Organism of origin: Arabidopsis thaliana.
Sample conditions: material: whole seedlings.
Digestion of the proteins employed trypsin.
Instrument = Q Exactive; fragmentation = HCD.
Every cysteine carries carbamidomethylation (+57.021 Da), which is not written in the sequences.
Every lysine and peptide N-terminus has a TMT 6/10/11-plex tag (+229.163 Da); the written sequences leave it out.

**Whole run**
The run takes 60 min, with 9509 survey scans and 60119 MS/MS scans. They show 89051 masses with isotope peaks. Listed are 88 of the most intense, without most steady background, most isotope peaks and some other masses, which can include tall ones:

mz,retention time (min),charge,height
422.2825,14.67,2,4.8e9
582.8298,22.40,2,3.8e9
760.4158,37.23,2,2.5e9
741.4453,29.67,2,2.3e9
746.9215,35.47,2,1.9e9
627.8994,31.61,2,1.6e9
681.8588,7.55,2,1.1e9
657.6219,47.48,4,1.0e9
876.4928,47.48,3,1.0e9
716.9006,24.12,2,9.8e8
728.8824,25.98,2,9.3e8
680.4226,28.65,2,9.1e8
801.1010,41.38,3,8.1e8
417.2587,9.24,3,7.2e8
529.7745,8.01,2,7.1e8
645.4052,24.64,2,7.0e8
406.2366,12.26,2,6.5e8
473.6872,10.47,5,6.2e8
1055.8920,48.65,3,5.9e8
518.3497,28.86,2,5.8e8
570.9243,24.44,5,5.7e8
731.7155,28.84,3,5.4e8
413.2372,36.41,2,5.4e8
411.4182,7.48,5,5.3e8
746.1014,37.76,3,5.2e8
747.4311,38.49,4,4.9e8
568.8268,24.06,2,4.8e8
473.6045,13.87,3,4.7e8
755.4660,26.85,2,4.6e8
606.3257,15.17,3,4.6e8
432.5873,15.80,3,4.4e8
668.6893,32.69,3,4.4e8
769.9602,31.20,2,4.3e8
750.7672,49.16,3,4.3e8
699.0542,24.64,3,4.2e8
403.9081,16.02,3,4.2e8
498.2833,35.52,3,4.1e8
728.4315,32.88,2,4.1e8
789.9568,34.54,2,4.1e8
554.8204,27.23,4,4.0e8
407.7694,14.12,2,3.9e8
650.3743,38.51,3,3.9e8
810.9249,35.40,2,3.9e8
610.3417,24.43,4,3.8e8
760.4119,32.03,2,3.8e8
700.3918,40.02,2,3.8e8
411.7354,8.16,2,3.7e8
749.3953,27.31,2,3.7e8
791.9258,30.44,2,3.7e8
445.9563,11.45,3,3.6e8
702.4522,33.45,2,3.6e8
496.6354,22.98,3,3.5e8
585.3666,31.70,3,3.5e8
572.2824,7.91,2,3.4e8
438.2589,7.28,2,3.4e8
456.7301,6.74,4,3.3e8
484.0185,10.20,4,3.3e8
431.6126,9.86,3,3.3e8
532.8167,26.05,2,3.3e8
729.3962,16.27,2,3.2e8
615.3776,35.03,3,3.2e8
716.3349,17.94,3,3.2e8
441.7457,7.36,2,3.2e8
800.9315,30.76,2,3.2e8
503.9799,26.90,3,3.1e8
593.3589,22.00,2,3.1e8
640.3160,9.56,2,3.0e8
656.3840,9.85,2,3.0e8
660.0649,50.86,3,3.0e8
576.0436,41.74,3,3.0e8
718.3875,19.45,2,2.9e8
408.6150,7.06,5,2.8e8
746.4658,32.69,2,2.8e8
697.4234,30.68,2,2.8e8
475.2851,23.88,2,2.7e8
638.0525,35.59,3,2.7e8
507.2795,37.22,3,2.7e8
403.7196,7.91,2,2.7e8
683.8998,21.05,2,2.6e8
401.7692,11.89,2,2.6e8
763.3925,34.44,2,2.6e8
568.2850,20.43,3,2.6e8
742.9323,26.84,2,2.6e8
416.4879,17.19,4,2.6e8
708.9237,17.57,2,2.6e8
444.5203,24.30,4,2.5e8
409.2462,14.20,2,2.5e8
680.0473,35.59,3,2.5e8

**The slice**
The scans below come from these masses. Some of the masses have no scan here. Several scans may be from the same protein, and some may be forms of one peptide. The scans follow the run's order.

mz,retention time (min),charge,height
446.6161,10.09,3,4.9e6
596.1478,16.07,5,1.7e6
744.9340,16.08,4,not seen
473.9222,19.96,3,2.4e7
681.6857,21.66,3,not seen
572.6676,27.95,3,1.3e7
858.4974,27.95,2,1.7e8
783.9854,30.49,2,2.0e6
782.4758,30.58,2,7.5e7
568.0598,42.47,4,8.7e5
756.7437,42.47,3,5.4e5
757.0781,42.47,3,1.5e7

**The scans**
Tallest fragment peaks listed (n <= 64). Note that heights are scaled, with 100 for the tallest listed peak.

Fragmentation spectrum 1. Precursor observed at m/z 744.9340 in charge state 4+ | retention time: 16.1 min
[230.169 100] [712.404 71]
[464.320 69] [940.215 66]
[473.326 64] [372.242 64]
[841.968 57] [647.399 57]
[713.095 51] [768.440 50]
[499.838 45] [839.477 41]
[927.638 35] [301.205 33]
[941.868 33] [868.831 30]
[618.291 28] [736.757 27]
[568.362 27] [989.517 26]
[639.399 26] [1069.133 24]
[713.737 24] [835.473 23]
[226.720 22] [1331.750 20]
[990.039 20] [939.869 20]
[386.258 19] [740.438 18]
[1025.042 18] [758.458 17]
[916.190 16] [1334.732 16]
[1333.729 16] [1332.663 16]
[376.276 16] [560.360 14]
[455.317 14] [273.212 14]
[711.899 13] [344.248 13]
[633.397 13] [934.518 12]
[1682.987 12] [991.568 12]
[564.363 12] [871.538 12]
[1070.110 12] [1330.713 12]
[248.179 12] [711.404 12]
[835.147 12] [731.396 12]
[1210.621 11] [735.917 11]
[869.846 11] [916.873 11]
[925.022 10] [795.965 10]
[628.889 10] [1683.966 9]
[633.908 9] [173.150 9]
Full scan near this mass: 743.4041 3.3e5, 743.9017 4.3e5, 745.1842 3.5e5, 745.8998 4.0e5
Sequence: AAPVAEAPKPAEEEEAPKPK at M+1
Confidence: 0.99
Protein: Probable elongation factor 1-gamma 2 (At1g57720, Q9FVT2)
Peaks accounted for: 376.276: y1, 473.326: y2, 927.638: y4, 464.320: y4^2+, 499.838: y5^2+, 564.363: y6^2+, 628.889: y7^2+, 841.968: y11^2+, 1069.133: y13^2+, 713.095: y13^3+, 736.757: y14^3+, 868.831: y18^3+, 301.205: b1, 372.242: b2, 568.362: b4, 639.399: b5, 768.440: b6, 839.477: b7, 647.399: b9^2+, 795.965: b12^2+, 989.517: b15^2+, 1025.042: b16^2+, 835.147: b18^3+, 455.317: y2-H2O, 273.212: a1, 344.248: a2, 740.438: precursor-NH3^4+, 230.169: tag ion, 835.473: b18^3+ M+1

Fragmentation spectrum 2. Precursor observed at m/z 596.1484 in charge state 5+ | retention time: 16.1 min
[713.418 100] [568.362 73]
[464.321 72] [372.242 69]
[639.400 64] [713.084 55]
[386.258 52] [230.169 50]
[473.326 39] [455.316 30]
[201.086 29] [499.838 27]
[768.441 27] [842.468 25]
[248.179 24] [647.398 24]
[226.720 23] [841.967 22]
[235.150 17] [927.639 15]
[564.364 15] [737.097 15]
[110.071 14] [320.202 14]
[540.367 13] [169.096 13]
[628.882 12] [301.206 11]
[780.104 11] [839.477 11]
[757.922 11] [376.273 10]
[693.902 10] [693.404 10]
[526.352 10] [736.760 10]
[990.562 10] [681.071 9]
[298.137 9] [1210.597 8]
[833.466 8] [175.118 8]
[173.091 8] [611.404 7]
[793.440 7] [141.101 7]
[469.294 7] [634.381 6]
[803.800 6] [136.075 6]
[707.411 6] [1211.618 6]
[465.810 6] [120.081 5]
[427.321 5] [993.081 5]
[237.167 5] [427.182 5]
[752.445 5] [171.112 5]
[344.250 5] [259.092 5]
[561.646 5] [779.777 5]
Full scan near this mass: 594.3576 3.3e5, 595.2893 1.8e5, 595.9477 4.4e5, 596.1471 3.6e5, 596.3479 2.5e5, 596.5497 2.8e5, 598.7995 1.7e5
Sequence: AAPVAEAPKPAEEEEAPKPK at M+1
Confidence: 0.99
Protein: Probable elongation factor 1-gamma 2 (At1g57720, Q9FVT2)
Peaks accounted for: 376.273: y1, 473.326: y2, 237.167: y2^2+, 927.639: y4, 464.321: y4^2+, 499.838: y5^2+, 564.364: y6^2+, 628.882: y7^2+, 693.404: y8^2+, 757.922: y9^2+, 793.440: y10^2+, 841.967: y11^2+, 561.646: y11^3+, 713.084: y13^3+, 736.760: y14^3+, 779.777: y15^3+, 301.206: b1, 372.242: b2, 469.294: b3, 568.362: b4, 639.400: b5, 768.441: b6, 839.477: b7, 647.398: b9^2+, 455.316: y2-H2O, 344.250: a2, 540.367: a4, 611.404: a5, 141.101: int AP-CO, 169.096: int AP, 171.112: int VA, 173.091: int AE-CO, 201.086: int AE, 259.092: int EE, 298.137: int EAP, 427.182: int PAEE, 526.352: int APK, 752.445: int PKPAE, 230.169: tag ion, 693.902: y8^2+ M+1, 713.418: y13^3+ M+1, 737.097: y14^3+ M+1, 780.104: y15^3+ M+1, 842.468: y11^2+ M+1

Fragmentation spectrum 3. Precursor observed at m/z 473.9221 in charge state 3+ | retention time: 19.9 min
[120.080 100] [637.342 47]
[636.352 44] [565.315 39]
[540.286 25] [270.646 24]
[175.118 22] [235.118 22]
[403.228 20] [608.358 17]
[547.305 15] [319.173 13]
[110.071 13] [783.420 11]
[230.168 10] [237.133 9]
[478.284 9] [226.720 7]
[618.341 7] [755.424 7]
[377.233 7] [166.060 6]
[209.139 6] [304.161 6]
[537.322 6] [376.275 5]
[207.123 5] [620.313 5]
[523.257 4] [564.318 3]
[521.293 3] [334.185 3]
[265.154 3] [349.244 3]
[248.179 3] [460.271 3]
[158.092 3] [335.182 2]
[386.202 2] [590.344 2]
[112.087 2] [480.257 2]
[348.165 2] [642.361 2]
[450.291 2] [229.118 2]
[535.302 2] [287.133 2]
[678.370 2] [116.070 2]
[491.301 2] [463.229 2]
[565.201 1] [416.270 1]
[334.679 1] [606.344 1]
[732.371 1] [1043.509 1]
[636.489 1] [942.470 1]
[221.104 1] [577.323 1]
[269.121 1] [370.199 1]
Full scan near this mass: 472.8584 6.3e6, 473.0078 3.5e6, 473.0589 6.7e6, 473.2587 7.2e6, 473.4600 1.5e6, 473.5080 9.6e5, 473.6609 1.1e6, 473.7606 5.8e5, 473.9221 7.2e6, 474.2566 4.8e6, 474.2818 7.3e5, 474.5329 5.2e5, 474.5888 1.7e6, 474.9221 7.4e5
Sequence: FTSAFPHVER
Confidence: 0.99
Protein: Probable elongation factor 1-gamma 2 (At1g57720, Q9FVT2)
Peaks accounted for: 175.118: y1, 304.161: y2, 403.228: y3, 540.286: y4, 270.646: y4^2+, 637.342: y5, 319.173: y5^2+, 942.470: y8, 377.233: b1, 478.284: b2, 565.315: b3, 636.352: b4, 783.420: b5, 158.092: y1-NH3, 287.133: y2-NH3, 386.202: y3-NH3, 523.257: y4-NH3, 620.313: y5-NH3, 463.229: y8-NH3^2+, 460.271: b2-H2O, 547.305: b3-H2O, 618.341: b4-H2O, 349.244: a1, 450.291: a2, 537.322: a3, 608.358: a4, 755.424: a5, 207.123: int PH-CO, 209.139: int HV-CO, 229.118: int VE, 235.118: int PH, 237.133: int HV, 334.185: int PHV, 110.071: immonium H, 112.087: immonium R-NH3, 120.080: immonium F, 230.168: tag ion

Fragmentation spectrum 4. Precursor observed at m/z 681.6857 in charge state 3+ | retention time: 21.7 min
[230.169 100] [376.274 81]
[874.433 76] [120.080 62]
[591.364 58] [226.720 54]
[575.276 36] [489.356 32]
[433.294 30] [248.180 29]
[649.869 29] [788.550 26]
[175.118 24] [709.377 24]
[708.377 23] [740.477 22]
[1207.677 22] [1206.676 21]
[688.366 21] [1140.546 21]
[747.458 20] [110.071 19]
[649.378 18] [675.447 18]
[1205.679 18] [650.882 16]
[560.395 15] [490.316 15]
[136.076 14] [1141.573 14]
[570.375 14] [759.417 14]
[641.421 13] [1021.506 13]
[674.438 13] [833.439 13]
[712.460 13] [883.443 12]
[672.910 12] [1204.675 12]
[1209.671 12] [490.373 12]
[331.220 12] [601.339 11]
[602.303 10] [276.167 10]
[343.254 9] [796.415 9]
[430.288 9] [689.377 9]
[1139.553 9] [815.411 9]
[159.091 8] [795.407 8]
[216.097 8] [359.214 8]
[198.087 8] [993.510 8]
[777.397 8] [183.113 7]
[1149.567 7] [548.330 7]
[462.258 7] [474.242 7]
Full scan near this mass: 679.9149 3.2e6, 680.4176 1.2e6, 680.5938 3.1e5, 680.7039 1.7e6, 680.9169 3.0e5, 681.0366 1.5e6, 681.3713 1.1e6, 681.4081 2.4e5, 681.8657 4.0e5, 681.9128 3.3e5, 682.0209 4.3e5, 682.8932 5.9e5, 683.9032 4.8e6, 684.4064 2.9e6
Sequence: IEESADFQM(ox)GVTNK
Confidence: 0.99
Protein: Probable elongation factor 1-gamma 2 (At1g57720, Q9FVT2)
Peaks accounted for: 376.274: y1, 490.316: y2, 591.364: y3, 747.458: y5, 343.254: b1, 601.339: b3, 688.366: b4, 759.417: b5, 874.433: b6, 1021.506: b7, 1149.567: b8, 993.510: a7, 120.080: immonium F, 230.169: tag ion, 689.377: b4 M+1

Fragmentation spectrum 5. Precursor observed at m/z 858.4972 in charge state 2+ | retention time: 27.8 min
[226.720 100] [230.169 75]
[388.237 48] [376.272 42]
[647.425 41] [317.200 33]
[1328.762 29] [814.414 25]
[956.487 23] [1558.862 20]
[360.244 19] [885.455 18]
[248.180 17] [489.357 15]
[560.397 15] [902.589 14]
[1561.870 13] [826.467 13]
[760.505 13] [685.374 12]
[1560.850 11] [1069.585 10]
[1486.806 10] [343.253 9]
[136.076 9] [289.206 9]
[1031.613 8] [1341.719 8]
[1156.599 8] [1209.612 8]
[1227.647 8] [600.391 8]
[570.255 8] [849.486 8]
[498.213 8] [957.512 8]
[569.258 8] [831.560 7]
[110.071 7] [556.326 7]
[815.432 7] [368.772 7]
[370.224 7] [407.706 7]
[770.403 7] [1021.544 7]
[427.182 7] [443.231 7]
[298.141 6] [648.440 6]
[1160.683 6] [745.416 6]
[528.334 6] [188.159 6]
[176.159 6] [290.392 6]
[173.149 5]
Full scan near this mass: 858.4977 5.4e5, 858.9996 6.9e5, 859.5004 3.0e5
Sequence: SAPAEEAAISALK
Confidence: 0.99
Protein: Probable elongation factor 1-gamma 2 (At1g57720, Q9FVT2)
Peaks accounted for: 376.272: y1, 489.357: y2, 560.397: y3, 647.425: y4, 760.505: y5, 831.560: y6, 902.589: y7, 1031.613: y8, 1160.683: y9, 1328.762: y11, 317.200: b1, 388.237: b2, 556.326: b4, 685.374: b5, 814.414: b6, 885.455: b7, 956.487: b8, 1069.585: b9, 1156.599: b10, 1227.647: b11, 370.224: b2-H2O, 1209.612: b11-H2O, 289.206: a1, 360.244: a2, 528.334: a4, 849.486: precursor-H2O^2+, 298.141: int PAE, 427.182: int PAEE, 498.213: int PAEEA, 569.258: int PAEEAA, 230.169: tag ion

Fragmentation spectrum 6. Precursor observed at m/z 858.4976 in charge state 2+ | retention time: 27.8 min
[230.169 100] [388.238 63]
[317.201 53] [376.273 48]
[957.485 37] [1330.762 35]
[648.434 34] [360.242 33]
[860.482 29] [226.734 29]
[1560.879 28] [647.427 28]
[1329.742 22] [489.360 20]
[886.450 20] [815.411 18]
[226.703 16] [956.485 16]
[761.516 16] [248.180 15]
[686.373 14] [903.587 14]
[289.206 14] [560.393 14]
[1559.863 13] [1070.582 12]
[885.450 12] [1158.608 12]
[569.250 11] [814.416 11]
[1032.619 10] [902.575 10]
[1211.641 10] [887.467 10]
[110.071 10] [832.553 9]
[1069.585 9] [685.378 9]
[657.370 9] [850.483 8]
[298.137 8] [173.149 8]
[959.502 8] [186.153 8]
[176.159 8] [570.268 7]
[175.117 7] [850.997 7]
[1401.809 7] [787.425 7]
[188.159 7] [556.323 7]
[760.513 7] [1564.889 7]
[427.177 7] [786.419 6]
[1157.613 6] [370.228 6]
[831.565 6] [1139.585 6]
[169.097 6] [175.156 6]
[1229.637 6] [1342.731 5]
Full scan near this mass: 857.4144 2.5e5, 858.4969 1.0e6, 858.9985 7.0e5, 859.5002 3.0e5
Same precursor as scan 5 and at about the same time. Recurring here: scan 5's b9, y1, y2, y3, y4, y5, y6 and y7.
Sequence: SAPAEEAAISALK
Confidence: 0.99
Protein: Probable elongation factor 1-gamma 2 (At1g57720, Q9FVT2)
Peaks accounted for: 376.273: y1, 489.360: y2, 560.393: y3, 647.427: y4, 760.513: y5, 831.565: y6, 902.575: y7, 317.201: b1, 388.238: b2, 556.323: b4, 685.378: b5, 814.416: b6, 885.450: b7, 956.485: b8, 1069.585: b9, 370.228: b2-H2O, 289.206: a1, 360.242: a2, 657.370: a5, 786.419: a6, 298.137: int PAE, 427.177: int PAEE, 569.250: int PAEEAA, 230.169: tag ion, 1070.582: b9 M+1

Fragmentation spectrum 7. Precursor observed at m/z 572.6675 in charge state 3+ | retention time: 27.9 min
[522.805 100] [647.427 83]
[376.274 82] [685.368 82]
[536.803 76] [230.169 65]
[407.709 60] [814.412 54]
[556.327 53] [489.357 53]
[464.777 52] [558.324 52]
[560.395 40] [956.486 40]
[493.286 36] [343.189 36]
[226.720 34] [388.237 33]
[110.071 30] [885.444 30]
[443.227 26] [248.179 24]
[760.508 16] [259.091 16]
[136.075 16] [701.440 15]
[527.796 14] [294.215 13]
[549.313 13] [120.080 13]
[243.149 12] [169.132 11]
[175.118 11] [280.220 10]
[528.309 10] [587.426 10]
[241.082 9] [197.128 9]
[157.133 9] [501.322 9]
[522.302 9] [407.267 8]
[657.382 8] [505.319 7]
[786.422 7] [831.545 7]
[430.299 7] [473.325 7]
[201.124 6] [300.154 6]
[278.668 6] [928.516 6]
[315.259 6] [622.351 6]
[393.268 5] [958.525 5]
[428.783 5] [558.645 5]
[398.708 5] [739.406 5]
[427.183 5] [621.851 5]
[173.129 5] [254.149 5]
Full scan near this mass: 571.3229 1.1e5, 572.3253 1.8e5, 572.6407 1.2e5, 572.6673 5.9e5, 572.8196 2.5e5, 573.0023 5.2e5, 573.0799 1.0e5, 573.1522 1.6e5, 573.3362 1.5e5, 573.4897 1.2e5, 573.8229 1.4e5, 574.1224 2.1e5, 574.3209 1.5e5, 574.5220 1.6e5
Same neutral mass as scan 6, at another charge and at about the same time. Recurring here: that scan's b6, b7, b8, y1, y2, y3, y4 and y5.
Sequence: SAPAEEAAISALK
Confidence: 0.99
Protein: Probable elongation factor 1-gamma 2 (At1g57720, Q9FVT2)
Peaks accounted for: 376.274: y1, 489.357: y2, 560.395: y3, 647.427: y4, 760.508: y5, 831.545: y6, 388.237: b2, 556.327: b4, 685.368: b5, 814.412: b6, 885.444: b7, 956.486: b8, 407.267: y6-H2O^2+, 657.382: a5, 786.422: a6, 427.183: int PAEE, 230.169: tag ion

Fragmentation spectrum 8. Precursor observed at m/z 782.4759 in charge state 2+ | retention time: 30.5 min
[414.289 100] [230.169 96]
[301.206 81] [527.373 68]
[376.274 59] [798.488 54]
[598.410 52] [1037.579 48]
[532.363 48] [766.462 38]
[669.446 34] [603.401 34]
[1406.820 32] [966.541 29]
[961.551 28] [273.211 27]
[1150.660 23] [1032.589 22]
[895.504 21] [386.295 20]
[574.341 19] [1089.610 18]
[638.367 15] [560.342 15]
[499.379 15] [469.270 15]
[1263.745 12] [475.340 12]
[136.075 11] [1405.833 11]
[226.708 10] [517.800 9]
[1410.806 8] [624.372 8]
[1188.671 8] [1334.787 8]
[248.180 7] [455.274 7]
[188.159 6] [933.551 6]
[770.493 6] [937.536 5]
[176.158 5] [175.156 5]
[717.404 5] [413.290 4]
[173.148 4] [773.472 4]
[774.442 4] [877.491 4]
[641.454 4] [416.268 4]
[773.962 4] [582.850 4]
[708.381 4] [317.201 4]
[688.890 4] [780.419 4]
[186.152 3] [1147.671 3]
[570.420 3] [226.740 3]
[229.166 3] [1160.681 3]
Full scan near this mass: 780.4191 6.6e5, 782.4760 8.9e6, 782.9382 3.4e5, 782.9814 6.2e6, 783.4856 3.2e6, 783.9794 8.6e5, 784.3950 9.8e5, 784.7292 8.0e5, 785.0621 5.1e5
Sequence: ALIAAEYAGVK
Confidence: 0.99
Protein: Probable elongation factor 1-gamma 2 (At1g57720, Q9FVT2)
Peaks accounted for: 376.274: y1, 475.340: y2, 532.363: y3, 603.401: y4, 766.462: y5, 895.504: y6, 966.541: y7, 1037.579: y8, 1150.660: y9, 1263.745: y10, 301.206: b1, 414.289: b2, 527.373: b3, 598.410: b4, 669.446: b5, 798.488: b6, 961.551: b7, 1032.589: b8, 1089.610: b9, 1188.671: b10, 877.491: y6-H2O, 273.211: a1, 386.295: a2, 499.379: a3, 570.420: a4, 641.454: a5, 770.493: a6, 933.551: a7, 1160.681: a10, 773.472: precursor-H2O^2+, 773.962: precursor-NH3^2+, 136.075: immonium Y, 230.169: tag ion

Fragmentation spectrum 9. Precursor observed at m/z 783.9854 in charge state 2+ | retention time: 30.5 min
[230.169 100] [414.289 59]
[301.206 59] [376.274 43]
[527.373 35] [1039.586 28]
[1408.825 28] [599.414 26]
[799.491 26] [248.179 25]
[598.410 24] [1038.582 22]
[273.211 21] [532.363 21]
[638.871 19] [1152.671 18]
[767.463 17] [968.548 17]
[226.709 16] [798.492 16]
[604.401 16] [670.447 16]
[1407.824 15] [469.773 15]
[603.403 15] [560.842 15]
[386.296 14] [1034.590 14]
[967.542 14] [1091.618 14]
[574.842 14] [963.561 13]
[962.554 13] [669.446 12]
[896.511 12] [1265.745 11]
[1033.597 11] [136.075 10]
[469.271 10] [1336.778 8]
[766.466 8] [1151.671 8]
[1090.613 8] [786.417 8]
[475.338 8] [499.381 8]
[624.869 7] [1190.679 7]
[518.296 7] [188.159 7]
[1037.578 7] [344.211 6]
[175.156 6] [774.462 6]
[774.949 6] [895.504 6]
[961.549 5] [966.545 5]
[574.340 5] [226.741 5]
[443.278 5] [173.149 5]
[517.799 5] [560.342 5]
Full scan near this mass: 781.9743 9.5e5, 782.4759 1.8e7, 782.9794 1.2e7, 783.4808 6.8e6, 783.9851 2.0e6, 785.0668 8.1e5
Sequence: ALIAAEYAGVK at M+3
Confidence: 0.90
Protein: Probable elongation factor 1-gamma 2 (At1g57720, Q9FVT2)
Peaks accounted for: 376.274: y1, 475.338: y2, 532.363: y3, 603.403: y4, 766.466: y5, 895.504: y6, 966.545: y7, 1037.578: y8, 301.206: b1, 414.289: b2, 527.373: b3, 598.410: b4, 669.446: b5, 798.492: b6, 961.549: b7, 273.211: a1, 386.296: a2, 499.381: a3, 136.075: immonium Y, 230.169: tag ion, 599.414: b4 M+1, 604.401: y4 M+1, 670.447: b5 M+1, 767.463: y5 M+1, 799.491: b6 M+1, 896.511: y6 M+1, 962.554: b7 M+1, 963.561: b7 M+2, 967.542: y7 M+1, 968.548: y7 M+2, 1038.582: y8 M+1, 1039.586: y8 M+2

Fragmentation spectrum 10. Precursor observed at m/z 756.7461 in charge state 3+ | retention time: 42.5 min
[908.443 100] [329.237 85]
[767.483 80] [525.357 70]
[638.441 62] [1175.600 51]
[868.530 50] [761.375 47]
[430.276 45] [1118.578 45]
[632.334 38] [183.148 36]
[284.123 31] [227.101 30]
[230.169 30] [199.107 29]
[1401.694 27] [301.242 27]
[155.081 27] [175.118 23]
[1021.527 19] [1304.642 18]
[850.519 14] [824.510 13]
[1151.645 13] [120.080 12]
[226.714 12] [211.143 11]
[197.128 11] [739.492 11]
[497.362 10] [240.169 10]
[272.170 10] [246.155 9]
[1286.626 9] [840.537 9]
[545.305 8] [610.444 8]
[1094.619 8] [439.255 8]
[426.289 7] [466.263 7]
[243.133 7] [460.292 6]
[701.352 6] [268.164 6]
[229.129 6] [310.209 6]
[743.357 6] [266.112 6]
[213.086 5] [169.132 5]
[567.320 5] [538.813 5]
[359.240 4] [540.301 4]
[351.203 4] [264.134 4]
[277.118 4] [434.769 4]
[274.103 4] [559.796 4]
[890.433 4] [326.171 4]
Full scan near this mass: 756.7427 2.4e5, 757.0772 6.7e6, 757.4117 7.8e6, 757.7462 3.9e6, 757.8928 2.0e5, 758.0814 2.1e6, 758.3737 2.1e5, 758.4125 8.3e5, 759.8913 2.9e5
Sequence: VPVLETPEGPIFESNAIAR
Confidence: 0.99
Protein: Probable elongation factor 1-gamma 2 (At1g57720, Q9FVT2)
Peaks accounted for: 175.118: y1, 246.155: y2, 359.240: y3, 430.276: y4, 329.237: b1, 426.289: b2, 525.357: b3, 638.441: b4, 767.483: b5, 868.530: b6, 1094.619: b8, 1151.645: b9, 229.129: y2-NH3, 743.357: y7-NH3, 890.433: y8-NH3, 1286.626: y12-NH3, 850.519: b6-H2O, 301.242: a1, 497.362: a3, 610.444: a4, 739.492: a5, 840.537: a6, 155.081: int GP, 169.132: int PV-CO, 183.148: int PI-CO, 197.128: int PV, 199.107: int TP, 211.143: int PI, 227.101: int PE, 243.133: int LE, 266.112: int PEG-H2O, 268.164: int GPI, 277.118: int FE, 284.123: int PEG, 310.209: int PVL, 439.255: int PVLE, 540.301: int PVLET, 120.080: immonium F, 230.169: tag ion

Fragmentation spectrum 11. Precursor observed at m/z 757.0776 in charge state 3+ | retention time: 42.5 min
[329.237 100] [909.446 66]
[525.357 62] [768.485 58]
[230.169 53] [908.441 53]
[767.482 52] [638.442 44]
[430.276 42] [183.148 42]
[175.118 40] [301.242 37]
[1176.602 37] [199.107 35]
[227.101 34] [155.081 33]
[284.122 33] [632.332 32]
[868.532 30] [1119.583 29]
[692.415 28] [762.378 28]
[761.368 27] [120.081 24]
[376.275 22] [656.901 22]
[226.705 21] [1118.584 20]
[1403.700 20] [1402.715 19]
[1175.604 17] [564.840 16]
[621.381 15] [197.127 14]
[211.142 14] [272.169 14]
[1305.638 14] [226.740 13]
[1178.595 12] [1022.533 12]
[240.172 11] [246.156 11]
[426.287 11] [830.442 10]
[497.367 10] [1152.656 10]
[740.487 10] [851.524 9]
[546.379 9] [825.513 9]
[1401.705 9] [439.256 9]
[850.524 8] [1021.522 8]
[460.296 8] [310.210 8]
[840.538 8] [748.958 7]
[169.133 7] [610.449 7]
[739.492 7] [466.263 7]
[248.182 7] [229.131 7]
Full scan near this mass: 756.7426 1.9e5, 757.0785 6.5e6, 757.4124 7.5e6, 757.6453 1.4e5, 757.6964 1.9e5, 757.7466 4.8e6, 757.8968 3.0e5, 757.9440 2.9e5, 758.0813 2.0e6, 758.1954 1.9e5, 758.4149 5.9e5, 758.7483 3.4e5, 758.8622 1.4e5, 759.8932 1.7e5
Against scan 10, this peptide measures about 0.99 Da heavier. Shared peaks include that scan's b2, b3, b4, b5, b6, y1, y2 and y4.
Sequence: VPVLETPEGPIFESN(deam)AIAR
Confidence: 0.98
Protein: Probable elongation factor 1-gamma 2 (At1g57720, Q9FVT2)
Peaks accounted for: 175.118: y1, 246.156: y2, 430.276: y4, 632.332: y6, 761.368: y7, 908.441: y8, 1021.522: y9, 1118.584: y10, 1175.604: y11, 1401.705: y13, 329.237: b1, 426.287: b2, 525.357: b3, 638.442: b4, 767.482: b5, 868.532: b6, 229.131: y2-NH3, 850.524: b6-H2O, 301.242: a1, 497.367: a3, 610.449: a4, 739.492: a5, 840.538: a6, 155.081: int GP, 169.133: int PV-CO, 183.148: int PI-CO, 197.127: int PV, 199.107: int TP, 211.142: int PI, 227.101: int PE, 284.122: int PEG, 310.210: int PVL, 439.256: int PVLE, 120.081: immonium F, 230.169: tag ion

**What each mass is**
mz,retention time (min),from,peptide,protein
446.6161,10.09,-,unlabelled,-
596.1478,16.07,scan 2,AAPVAEAPKPAEEEEAPKPK at M+1,At1g57720
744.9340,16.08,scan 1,AAPVAEAPKPAEEEEAPKPK at M+1,At1g57720
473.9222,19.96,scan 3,FTSAFPHVER,At1g57720
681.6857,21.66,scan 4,IEESADFQM(ox)GVTNK,At1g57720
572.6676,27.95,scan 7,SAPAEEAAISALK,At1g57720
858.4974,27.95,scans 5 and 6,SAPAEEAAISALK,At1g57720
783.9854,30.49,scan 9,ALIAAEYAGVK at M+3,At1g57720
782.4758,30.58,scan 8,ALIAAEYAGVK,At1g57720
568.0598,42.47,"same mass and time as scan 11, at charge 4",VPVLETPEGPIFESN(deam)AIAR,At1g57720
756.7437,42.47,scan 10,VPVLETPEGPIFESNAIAR,At1g57720
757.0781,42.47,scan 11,VPVLETPEGPIFESN(deam)AIAR,At1g57720

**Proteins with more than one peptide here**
- Scans 1, 2, 3, 4, 5, 6, 7, 8, 9, 10 and 11: 6 peptides of Probable elongation factor 1-gamma 2 (At1g57720, Q9FVT2). These scans cover residues 17-41, 54-72, 123-135, 179-188 and 233-252 of its 413 residues.